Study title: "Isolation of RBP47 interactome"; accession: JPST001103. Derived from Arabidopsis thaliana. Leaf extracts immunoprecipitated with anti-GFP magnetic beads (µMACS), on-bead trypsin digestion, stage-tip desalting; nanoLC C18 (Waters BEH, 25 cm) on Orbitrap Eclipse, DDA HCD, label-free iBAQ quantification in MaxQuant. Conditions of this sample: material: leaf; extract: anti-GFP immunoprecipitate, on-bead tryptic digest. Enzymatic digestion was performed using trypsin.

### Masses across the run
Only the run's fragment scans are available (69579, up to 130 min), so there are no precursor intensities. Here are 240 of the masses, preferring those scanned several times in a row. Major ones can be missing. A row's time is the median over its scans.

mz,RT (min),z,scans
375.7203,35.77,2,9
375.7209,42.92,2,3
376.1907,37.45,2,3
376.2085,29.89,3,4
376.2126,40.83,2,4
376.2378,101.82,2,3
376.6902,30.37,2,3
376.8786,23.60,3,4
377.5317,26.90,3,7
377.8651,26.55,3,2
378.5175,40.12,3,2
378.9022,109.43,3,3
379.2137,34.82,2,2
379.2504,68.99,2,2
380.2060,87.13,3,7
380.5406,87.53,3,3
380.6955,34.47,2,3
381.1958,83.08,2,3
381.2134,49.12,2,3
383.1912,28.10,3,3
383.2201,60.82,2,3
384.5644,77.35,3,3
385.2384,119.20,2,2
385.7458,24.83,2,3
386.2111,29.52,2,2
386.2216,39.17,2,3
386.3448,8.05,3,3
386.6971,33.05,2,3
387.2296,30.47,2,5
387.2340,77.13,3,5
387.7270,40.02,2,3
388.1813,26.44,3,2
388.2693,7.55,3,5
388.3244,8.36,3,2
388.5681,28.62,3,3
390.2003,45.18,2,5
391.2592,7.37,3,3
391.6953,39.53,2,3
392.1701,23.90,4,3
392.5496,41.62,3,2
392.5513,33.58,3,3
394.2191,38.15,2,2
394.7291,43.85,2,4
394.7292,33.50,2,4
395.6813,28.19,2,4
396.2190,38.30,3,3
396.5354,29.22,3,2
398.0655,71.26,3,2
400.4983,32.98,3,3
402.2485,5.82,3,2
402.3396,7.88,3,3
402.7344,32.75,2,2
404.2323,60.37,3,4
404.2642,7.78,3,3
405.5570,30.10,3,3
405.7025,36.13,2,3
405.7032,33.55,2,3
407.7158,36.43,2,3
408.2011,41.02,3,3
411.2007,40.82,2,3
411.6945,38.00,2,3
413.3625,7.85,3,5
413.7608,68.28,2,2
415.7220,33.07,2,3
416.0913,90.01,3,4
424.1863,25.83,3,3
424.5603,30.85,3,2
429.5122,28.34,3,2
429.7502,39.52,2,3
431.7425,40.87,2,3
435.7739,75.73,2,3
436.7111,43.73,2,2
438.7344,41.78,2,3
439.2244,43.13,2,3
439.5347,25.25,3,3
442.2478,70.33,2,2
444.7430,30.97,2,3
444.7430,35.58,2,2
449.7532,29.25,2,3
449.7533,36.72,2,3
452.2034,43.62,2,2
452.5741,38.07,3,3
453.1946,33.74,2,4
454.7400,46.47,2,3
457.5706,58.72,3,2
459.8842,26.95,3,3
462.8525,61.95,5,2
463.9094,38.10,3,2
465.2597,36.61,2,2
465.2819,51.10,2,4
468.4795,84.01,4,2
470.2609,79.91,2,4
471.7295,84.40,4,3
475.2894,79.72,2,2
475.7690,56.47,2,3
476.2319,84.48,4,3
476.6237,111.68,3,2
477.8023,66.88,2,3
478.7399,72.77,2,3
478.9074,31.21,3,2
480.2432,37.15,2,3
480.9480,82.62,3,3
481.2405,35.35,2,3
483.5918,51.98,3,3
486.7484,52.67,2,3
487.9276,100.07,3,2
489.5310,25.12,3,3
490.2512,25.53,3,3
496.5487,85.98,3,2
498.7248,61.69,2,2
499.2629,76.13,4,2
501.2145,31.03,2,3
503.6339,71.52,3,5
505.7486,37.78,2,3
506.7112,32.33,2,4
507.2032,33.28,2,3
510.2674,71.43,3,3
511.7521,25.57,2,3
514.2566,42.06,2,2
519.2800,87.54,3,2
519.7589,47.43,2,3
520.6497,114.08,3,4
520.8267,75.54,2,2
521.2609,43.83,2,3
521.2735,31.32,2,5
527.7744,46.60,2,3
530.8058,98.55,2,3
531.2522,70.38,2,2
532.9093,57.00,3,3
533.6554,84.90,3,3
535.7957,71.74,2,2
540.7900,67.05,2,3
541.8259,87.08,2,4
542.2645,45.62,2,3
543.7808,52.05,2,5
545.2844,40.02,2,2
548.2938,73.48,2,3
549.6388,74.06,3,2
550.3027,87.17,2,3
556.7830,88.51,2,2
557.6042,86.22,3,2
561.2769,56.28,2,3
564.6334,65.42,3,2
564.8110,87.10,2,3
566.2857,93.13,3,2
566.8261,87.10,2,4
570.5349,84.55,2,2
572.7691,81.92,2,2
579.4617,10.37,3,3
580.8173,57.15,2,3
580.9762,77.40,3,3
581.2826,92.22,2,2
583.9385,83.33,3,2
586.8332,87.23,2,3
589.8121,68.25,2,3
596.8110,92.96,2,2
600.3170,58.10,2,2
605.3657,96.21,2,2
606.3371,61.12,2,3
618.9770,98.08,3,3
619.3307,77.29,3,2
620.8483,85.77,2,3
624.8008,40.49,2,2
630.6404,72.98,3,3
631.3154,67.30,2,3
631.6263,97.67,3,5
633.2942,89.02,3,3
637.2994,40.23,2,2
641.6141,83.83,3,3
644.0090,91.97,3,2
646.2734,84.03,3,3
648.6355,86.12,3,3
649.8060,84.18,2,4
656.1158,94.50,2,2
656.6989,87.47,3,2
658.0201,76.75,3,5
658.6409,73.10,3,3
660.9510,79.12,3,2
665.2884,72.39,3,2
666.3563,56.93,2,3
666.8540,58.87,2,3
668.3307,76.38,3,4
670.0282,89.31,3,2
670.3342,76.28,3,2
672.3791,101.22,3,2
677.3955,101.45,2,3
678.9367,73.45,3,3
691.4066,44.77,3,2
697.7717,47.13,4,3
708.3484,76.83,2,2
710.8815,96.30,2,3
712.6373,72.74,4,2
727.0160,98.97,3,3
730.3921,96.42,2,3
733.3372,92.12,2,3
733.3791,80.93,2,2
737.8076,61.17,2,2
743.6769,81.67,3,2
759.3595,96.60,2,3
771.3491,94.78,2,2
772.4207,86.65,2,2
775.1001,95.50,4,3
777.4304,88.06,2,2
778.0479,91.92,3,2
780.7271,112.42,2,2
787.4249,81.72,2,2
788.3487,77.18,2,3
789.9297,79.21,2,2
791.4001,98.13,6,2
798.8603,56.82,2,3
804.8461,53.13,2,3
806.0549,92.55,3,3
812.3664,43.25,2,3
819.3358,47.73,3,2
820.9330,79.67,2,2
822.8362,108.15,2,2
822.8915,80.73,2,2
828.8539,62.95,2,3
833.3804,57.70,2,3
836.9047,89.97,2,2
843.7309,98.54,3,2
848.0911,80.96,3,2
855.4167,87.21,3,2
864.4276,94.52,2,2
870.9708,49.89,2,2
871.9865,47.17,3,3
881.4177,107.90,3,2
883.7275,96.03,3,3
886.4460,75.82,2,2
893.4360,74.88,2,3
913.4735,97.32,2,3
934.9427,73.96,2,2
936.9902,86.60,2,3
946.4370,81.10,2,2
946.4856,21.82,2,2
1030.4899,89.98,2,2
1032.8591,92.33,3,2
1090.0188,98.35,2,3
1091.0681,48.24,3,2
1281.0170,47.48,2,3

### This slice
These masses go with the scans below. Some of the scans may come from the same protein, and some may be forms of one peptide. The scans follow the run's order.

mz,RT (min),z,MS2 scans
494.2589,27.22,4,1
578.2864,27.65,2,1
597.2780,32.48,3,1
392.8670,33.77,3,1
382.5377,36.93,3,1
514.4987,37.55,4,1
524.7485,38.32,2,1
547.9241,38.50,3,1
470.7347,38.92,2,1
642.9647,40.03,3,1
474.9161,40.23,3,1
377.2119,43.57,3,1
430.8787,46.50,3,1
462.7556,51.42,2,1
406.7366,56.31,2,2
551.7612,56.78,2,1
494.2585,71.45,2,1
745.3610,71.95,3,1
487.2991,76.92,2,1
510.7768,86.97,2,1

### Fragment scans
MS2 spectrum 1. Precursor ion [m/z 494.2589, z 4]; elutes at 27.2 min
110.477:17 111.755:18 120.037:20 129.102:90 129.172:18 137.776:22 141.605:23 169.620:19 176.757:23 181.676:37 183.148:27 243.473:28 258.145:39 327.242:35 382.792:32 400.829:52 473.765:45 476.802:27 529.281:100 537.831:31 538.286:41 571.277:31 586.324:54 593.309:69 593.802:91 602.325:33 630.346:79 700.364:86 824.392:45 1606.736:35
Matches: {"KVVGSDNAQESTKPKEEK": "strong"}
From: Sister chromatid cohesion protein PDS5 homolog C (PDS5C, Q8GUP3)
Labelled peaks: 630.346 is y5+, 473.765 is y8++, 538.286 is y9++, 602.325 is y10++, 824.392 is y15++, 327.242 is b3+, 586.324 is b6+, 700.364 is b7+, 129.102 is y1-H2O+, 258.145 is y2-H2O+, 529.281 is y9-H2O++, 593.309 is y10-H2O++, 593.802 is y10-NH3++

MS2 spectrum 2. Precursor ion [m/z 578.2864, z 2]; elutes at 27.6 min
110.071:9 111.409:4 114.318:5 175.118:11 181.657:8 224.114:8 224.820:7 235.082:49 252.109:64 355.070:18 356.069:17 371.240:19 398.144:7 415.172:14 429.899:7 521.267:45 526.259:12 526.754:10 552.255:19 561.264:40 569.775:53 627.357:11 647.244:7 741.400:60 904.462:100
Matches: {"NHYNQQPVR": "very strong"}
From: Expressed protein (At2g25670, Q9SL96)
Labelled peaks: 175.118 is y1+, 371.240 is y3+, 627.357 is y5+, 741.400 is y6+, 904.462 is y7+, 521.267 is y8++, 252.109 is b2+, 415.172 is b3+, 235.082 is b2-NH3+, 398.144 is b3-NH3+, 224.114 is a2+, 569.775 is p-NH3++, 110.071 is immonium H

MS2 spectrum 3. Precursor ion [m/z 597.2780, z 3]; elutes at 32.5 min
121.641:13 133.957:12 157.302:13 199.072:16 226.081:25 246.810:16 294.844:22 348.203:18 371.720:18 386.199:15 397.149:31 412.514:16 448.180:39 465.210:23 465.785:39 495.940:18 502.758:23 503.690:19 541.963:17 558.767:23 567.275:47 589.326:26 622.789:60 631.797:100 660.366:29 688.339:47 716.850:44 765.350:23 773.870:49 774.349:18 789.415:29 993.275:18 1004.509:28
Matches: {"ENNGLEESQEAGQEKK": "very strong"}
From: Expressed protein (At2g25670, Q9SL96)
Labelled peaks: 589.326 is y5+, 660.366 is y6+, 789.415 is y7+, 1004.509 is y9+, 502.758 is y9++, 567.275 is y10++, 631.797 is y11++, 688.339 is y12++, 716.850 is y13++, 773.870 is y14++, 386.199 is y7-H2O++, 558.767 is y10-NH3++, 622.789 is y11-H2O++, 765.350 is y14-NH3++, 226.081 is b2-H2O+, 397.149 is b4-H2O+

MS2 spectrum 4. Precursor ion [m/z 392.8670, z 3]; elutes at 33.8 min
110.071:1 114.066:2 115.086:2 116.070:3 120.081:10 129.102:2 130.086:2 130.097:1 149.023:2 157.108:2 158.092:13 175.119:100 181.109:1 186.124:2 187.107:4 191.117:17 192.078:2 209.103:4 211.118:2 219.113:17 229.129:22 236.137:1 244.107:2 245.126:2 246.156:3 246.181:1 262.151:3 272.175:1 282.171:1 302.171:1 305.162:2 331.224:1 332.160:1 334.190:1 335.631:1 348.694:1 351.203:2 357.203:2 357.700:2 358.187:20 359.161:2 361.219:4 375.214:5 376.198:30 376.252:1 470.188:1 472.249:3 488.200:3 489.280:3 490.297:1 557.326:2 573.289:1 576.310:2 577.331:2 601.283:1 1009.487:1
Matches: {"KDDEISQVSR": "very strong"}
From: Sister chromatid cohesion protein PDS5 homolog C (PDS5C, Q8GUP3)
Labelled peaks: 175.119 is y1+, 262.151 is y2+, 361.219 is y3+, 489.280 is y4+, 576.310 is y5+, 359.161 is b3+, 488.200 is b4+, 601.283 is b5+, 157.108 is y1-H2O+, 158.092 is y1-NH3+, 245.126 is y2-NH3+, 472.249 is y4-NH3+, 236.137 is y4-H2O++, 470.188 is b4-H2O+, 573.289 is a5+, 187.107 is int VS

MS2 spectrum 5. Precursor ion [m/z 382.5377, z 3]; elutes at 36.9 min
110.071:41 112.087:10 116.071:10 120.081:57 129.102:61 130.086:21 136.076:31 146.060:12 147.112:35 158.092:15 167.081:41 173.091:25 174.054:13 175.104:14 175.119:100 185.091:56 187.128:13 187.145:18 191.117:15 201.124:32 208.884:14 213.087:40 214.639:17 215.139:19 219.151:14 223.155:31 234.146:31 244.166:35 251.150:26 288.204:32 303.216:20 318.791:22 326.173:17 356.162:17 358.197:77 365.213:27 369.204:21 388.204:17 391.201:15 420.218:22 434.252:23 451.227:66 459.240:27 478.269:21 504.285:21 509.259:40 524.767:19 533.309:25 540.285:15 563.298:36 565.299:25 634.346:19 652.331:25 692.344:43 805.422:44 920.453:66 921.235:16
Matches: {"KPDLEEMKR": "very strong"}
From: Coiled-coil domain-containing protein 86 (At2g31410, Q9SIC8)
Labelled peaks: 175.119 is y1+, 303.216 is y2+, 434.252 is y3+, 563.298 is y4+, 692.344 is y5+, 805.422 is y6+, 920.453 is y7+, 509.259 is y8++, 158.092 is y1-NH3+, 565.299 is b5-H2O+, 326.173 is int PDL, 112.087 is immonium R-NH3

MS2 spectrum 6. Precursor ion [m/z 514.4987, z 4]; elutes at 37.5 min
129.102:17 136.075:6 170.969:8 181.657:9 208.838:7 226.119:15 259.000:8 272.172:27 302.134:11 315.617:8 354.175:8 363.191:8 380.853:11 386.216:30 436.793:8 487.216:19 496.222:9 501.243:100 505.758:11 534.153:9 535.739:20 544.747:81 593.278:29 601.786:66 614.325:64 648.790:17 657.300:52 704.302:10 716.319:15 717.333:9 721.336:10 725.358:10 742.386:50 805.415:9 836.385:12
Matches: {"KQDDTGAKDEPQQLDNPR": "very strong"}
From: Sister chromatid cohesion protein PDS5 homolog C (PDS5C, Q8GUP3)
Labelled peaks: 272.172 is y2+, 386.216 is y3+, 501.243 is y4+, 614.325 is y5+, 742.386 is y6+, 487.216 is b4+, 716.319 is b7+, 544.747 is b10++, 593.278 is b11++, 657.300 is b12++, 721.336 is b13++, 725.358 is y6-NH3+, 354.175 is b3-H2O+, 535.739 is b10-H2O++, 648.790 is b12-NH3++, 226.119 is int PQ

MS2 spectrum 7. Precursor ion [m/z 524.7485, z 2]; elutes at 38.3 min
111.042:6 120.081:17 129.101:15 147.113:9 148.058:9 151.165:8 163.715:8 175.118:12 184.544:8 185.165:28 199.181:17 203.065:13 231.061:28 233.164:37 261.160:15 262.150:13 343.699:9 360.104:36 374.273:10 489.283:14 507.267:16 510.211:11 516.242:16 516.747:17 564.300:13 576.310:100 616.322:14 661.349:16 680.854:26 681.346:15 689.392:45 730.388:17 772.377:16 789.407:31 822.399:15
Compared with scan 4, the neutral mass is about 128.10 Da lighter. The peaks in common include that scan's y1+, y2+, y4+ and y5+. Shifted by that mass: scan 4's b3+ to 231.061 (b2+ here), b4+ to 360.104 (b3+ here).
Matches: {"DDEISQVSR": "very strong"}
From: Sister chromatid cohesion protein PDS5 homolog C (PDS5C, Q8GUP3)
Labelled peaks: 175.118 is y1+, 262.150 is y2+, 489.283 is y4+, 576.310 is y5+, 689.392 is y6+, 231.061 is b2+, 360.104 is b3+, 203.065 is a2+, 516.242 is p-NH3++, 516.747 is p-NH3++ M+1

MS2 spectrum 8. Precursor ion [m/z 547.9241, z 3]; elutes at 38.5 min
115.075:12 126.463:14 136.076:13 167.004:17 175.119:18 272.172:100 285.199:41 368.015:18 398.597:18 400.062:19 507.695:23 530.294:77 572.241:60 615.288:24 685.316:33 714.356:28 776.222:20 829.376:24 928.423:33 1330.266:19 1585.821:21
Matches: {"DRDANIQDVNNDPR": "very strong"}
From: Enhancer of mRNA-decapping protein 4 (VCS, Q9LTT8)
Labelled peaks: 175.119 is y1+, 272.172 is y2+, 615.288 is y5+, 714.356 is y6+, 829.376 is y7+, 572.241 is b5+, 685.316 is b6+, 928.423 is b8+

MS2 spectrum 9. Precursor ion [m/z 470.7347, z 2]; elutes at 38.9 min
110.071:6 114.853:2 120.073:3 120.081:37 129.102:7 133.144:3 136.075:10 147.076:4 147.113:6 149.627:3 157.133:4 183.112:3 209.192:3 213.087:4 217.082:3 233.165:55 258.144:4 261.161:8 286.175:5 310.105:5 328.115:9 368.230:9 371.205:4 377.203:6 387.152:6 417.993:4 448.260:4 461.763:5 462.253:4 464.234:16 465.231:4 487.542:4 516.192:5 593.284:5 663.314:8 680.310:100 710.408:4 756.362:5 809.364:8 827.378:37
Matches: {"LFSESTEK": "very strong"}
From: Exocyst complex component SEC8 (SEC8, Q93YU5)
Labelled peaks: 147.113 is y1+, 377.203 is y3+, 464.234 is y4+, 593.284 is y5+, 680.310 is y6+, 827.378 is y7+, 261.161 is b2+, 129.102 is y1-H2O+, 258.144 is y2-H2O+, 809.364 is y7-H2O+, 233.165 is a2+, 217.082 is int SE, 120.081 is immonium F

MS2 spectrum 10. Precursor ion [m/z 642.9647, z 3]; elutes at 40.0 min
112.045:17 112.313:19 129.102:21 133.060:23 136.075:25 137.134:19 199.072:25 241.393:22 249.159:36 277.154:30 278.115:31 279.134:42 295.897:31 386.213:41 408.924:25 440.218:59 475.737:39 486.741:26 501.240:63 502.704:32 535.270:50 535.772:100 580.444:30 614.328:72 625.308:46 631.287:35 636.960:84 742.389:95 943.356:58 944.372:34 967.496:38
Against scan 6, this peptide measures about 128.09 Da lighter. The peaks in common include that scan's y3+, y4+, y5+ and y6+.
Matches: {"QDDTGAKDEPQQLDNPR": "strong"}
From: Sister chromatid cohesion protein PDS5 homolog C (PDS5C, Q8GUP3)
Labelled peaks: 386.213 is y3+, 501.240 is y4+, 614.328 is y5+, 742.389 is y6+, 967.496 is y8+, 475.737 is y8-NH3++, 943.356 is b9-NH3+, 636.960 is p-H2O+++

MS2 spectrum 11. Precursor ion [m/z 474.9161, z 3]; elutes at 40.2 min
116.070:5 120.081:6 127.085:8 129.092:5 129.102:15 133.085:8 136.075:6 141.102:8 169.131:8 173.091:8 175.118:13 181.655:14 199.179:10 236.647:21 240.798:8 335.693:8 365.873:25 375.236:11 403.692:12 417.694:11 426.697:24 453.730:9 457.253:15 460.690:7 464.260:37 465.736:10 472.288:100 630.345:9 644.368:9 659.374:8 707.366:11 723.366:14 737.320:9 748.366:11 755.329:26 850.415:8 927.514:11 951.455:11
Matches: {"SKHETDGPVPLSR": "strong"}
From: At3g59800 (F24G16.70, Q9M1Z4)
Labelled peaks: 175.118 is y1+, 375.236 is y3+, 472.288 is y4+, 236.647 is y4++, 755.329 is b7+, 426.697 is b8++, 951.455 is b9+, 737.320 is b7-H2O+, 417.694 is b8-H2O++

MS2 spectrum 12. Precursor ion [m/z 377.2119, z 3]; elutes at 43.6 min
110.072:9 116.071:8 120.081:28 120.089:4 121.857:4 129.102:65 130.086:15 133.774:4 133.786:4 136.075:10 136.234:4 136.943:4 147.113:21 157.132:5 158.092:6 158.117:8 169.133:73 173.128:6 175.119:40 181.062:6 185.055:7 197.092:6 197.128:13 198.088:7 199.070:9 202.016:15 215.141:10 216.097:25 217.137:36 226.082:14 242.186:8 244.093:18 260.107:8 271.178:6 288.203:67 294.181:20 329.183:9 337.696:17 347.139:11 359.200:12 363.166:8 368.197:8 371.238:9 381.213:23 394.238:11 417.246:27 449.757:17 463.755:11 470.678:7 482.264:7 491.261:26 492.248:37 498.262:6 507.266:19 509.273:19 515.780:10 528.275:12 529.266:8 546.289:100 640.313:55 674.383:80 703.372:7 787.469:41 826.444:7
Matches: {"VNELKEEIR": "very strong"}
From: Coiled-coil domain-containing protein 86 (At2g31410, Q9SIC8)
Labelled peaks: 175.119 is y1+, 288.203 is y2+, 417.246 is y3+, 546.289 is y4+, 674.383 is y5+, 337.696 is y5++, 787.469 is y6+, 394.238 is y6++, 515.780 is y8++, 158.092 is y1-NH3+, 271.178 is y2-NH3+, 528.275 is y4-H2O+, 529.266 is y4-NH3+, 329.183 is y5-NH3++, 449.757 is y7-H2O++, 507.266 is y8-NH3++, 197.092 is b2-NH3+

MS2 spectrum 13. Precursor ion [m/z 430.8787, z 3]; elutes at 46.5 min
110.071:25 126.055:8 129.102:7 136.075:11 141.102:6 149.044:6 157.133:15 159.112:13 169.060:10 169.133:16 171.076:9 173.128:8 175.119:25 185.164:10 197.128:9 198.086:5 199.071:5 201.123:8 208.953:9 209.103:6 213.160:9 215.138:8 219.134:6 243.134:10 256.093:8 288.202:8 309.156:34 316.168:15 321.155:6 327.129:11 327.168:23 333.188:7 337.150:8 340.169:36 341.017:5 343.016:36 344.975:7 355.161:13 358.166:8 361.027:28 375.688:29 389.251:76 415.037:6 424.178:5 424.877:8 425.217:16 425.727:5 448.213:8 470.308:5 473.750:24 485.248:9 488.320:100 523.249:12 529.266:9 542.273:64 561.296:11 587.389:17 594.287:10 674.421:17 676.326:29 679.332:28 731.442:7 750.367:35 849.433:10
Matches: {"QSEPVAHGFYR": "very strong"}
From: Ribosomal RNA-processing 7 protein (RRP7, A0A1P8BGF0)
Labelled peaks: 175.119 is y1+, 485.248 is y3+, 542.273 is y4+, 679.332 is y5+, 340.169 is y5++, 750.367 is y6+, 375.688 is y6++, 849.433 is y7+, 425.217 is y7++, 473.750 is y8++, 316.168 is y8+++, 321.155 is y2-NH3+, 529.266 is y9-H2O++, 198.086 is b2-H2O+, 199.071 is b2-NH3+, 327.129 is b3-H2O+, 424.178 is b4-H2O+, 523.249 is b5-H2O+, 594.287 is b6-H2O+, 424.877 is p-H2O+++, 110.071 is immonium H, 136.075 is immonium Y
Further peaks fit a co-eluting peptide: EGSVVTLR (2+), giving 288.202 is y2+, 389.251 is y3+, 488.320 is y4+, 587.389 is y5+, 674.421 is y6+, 731.442 is y7+

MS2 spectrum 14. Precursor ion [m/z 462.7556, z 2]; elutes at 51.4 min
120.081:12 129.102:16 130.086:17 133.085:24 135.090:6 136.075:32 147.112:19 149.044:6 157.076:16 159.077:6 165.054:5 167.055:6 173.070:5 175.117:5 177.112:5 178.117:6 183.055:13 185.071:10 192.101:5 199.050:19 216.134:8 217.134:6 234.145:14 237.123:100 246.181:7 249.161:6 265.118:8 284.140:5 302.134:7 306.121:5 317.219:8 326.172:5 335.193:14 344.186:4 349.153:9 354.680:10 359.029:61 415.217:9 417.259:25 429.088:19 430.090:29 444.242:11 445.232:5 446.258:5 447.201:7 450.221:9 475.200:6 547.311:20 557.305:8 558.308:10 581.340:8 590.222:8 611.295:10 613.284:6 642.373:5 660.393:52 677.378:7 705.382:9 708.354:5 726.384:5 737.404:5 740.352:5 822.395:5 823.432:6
Matches: {"TYLTEAVK": "very strong"}
From: Sister chromatid cohesion protein PDS5 homolog C (PDS5C, Q8GUP3)
Labelled peaks: 147.112 is y1+, 246.181 is y2+, 317.219 is y3+, 446.258 is y4+, 547.311 is y5+, 660.393 is y6+, 265.118 is b2+, 129.102 is y1-H2O+, 130.086 is y1-NH3+, 237.123 is a2+, 302.134 is int TEA, 415.217 is int LTEA, 136.075 is immonium Y

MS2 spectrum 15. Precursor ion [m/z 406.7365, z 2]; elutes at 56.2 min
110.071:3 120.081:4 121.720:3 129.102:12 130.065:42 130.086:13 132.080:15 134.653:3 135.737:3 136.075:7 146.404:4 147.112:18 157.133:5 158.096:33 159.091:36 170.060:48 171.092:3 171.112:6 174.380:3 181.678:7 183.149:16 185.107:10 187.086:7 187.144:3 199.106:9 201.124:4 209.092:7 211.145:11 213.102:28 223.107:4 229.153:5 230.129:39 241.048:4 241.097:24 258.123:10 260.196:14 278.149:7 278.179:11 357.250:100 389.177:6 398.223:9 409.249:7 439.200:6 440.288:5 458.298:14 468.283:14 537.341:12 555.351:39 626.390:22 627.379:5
Matches: {"WAPTPLK": "very strong"}
From: Expressed protein (At2g25670, Q9SL96)
Labelled peaks: 147.112 is y1+, 260.196 is y2+, 357.250 is y3+, 458.298 is y4+, 555.351 is y5+, 278.179 is y5++, 626.390 is y6+, 258.123 is b2+, 129.102 is y1-H2O+, 130.086 is y1-NH3+, 440.288 is y4-H2O+, 537.341 is y5-H2O+, 230.129 is a2+, 398.223 is p-NH3++, 171.112 is int PT-CO, 183.149 is int PL-CO, 199.106 is int PT, 211.145 is int PL, 159.091 is immonium W

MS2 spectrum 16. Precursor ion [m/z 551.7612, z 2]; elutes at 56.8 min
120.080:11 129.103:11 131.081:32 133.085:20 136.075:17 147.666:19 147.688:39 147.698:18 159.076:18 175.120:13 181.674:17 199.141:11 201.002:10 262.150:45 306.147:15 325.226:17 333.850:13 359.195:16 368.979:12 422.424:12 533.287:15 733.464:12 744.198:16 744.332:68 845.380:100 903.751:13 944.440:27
Matches: {"SAVTGYFDSR": "very strong"}
From: DNA polymerase V family (MSJ1.26, Q9FGF4)
Labelled peaks: 175.120 is y1+, 262.150 is y2+, 744.332 is y6+, 845.380 is y7+, 944.440 is y8+, 159.076 is b2+, 359.195 is b4+, 131.081 is a2+, 120.080 is immonium F, 136.075 is immonium Y

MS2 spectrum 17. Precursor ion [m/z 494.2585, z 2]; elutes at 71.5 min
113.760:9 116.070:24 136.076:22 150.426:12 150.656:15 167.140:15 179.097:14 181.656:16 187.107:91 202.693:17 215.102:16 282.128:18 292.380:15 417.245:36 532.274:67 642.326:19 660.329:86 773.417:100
Matches: {"DVLQDLER": "very strong"}
From: Helicase ATP-binding domain-containing protein (AXX17_At5g33380, A0A178UJD5)
Labelled peaks: 417.245 is y3+, 532.274 is y4+, 660.329 is y5+, 773.417 is y6+, 215.102 is b2+, 642.326 is y5-H2O+, 187.107 is a2+

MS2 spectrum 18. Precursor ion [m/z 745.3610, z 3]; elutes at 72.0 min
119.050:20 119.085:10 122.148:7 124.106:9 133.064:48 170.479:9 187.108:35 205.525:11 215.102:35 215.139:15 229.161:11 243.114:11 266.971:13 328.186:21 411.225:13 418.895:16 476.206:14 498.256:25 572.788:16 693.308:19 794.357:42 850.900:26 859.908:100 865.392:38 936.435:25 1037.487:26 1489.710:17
Matches: {"DVLTSPPVDSSVTAATSSENEK": "strong"}
From: Sister chromatid cohesion protein PDS5 homolog C (PDS5C, Q8GUP3)
Labelled peaks: 693.308 is y6+, 794.357 is y7+, 865.392 is y8+, 936.435 is y9+, 1037.487 is y10+, 859.908 is y17++, 215.102 is b2+, 328.186 is b3+, 850.900 is y17-H2O++, 411.225 is b4-H2O+, 498.256 is b5-H2O+, 187.108 is a2+, 215.139 is int LT

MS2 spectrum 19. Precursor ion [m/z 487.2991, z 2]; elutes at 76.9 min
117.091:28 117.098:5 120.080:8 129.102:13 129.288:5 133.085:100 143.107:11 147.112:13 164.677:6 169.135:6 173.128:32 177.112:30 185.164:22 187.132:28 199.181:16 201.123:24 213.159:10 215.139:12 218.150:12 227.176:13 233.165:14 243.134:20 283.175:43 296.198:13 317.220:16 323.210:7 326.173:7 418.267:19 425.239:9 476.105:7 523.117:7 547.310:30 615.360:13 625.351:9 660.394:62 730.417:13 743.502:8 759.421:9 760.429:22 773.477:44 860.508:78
Matches: {"ISILETVAK": "very strong"}
From: Sister chromatid cohesion protein PDS5 homolog C (PDS5C, Q8GUP3)
Labelled peaks: 147.112 is y1+, 218.150 is y2+, 317.220 is y3+, 418.267 is y4+, 547.310 is y5+, 660.394 is y6+, 773.477 is y7+, 860.508 is y8+, 201.123 is b2+, 129.102 is y1-H2O+, 296.198 is b3-H2O+, 173.128 is a2+, 199.181 is int IL-CO, 215.139 is int LE-CO, 227.176 is int IL, 243.134 is int LE

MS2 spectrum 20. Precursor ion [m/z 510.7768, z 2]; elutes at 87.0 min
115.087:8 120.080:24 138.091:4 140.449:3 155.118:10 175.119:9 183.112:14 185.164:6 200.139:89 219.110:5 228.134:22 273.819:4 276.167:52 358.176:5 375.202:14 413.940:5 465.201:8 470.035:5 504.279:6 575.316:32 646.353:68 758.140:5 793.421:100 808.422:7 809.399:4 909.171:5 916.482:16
Matches: {"NLFAALDTR": "very strong"}
From: Expressed protein (At2g25670, Q9SL96)
Labelled peaks: 175.119 is y1+, 276.167 is y2+, 504.279 is y4+, 575.316 is y5+, 646.353 is y6+, 793.421 is y7+, 228.134 is b2+, 375.202 is b3+, 358.176 is b3-NH3+, 200.139 is a2+, 120.080 is immonium F

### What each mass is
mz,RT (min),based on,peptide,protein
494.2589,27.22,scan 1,KVVGSDNAQESTKPKEEK,PDS5C
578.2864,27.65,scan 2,NHYNQQPVR,Expressed protein (Q9SL96)
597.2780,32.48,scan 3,ENNGLEESQEAGQEKK,Expressed protein (Q9SL96)
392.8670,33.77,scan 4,KDDEISQVSR,PDS5C
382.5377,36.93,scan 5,KPDLEEMKR,Coiled-coil domain-containing protein 86 (Q9SIC8)
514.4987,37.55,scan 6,KQDDTGAKDEPQQLDNPR,PDS5C
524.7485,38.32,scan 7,DDEISQVSR,PDS5C
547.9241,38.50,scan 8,DRDANIQDVNNDPR,VCS
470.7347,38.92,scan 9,LFSESTEK,SEC8
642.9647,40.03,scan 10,QDDTGAKDEPQQLDNPR,PDS5C
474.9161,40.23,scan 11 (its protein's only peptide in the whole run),SKHETDGPVPLSR,F24G16.70 (rests on one peptide)
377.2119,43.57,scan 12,VNELKEEIR,Coiled-coil domain-containing protein 86 (Q9SIC8)
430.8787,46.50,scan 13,QSEPVAHGFYR,RRP7
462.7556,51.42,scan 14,TYLTEAVK,PDS5C
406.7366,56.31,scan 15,WAPTPLK,Expressed protein (Q9SL96)
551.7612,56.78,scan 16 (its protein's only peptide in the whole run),SAVTGYFDSR,MSJ1.26 (rests on one peptide)
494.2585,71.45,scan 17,DVLQDLER,Helicase ATP-binding domain-containing protein (A0A178UJD5)
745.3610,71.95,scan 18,DVLTSPPVDSSVTAATSSENEK,PDS5C
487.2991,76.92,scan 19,ISILETVAK,PDS5C
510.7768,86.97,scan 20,NLFAALDTR,Expressed protein (Q9SL96)

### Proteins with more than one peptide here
- Scans 1, 4, 6, 7, 10, 14, 18 and 19: 8 peptides of Sister chromatid cohesion protein PDS5 homolog C (PDS5C, Q8GUP3). These scans cover residues 127-135, 202-211, 227-234, 324-341, 394-415 and 524-541 of its 873 residues.
- Scans 2, 3, 15 and 20: 4 peptides of Expressed protein (At2g25670, Q9SL96). These scans cover residues 19-27, 58-64, 184-199 and 310-318 of its 318 residues.
- Scans 5 and 12: 2 peptides of Coiled-coil domain-containing protein 86 (At2g31410, Q9SIC8). These scans cover residues 103-111 and 123-131 of its 199 residues.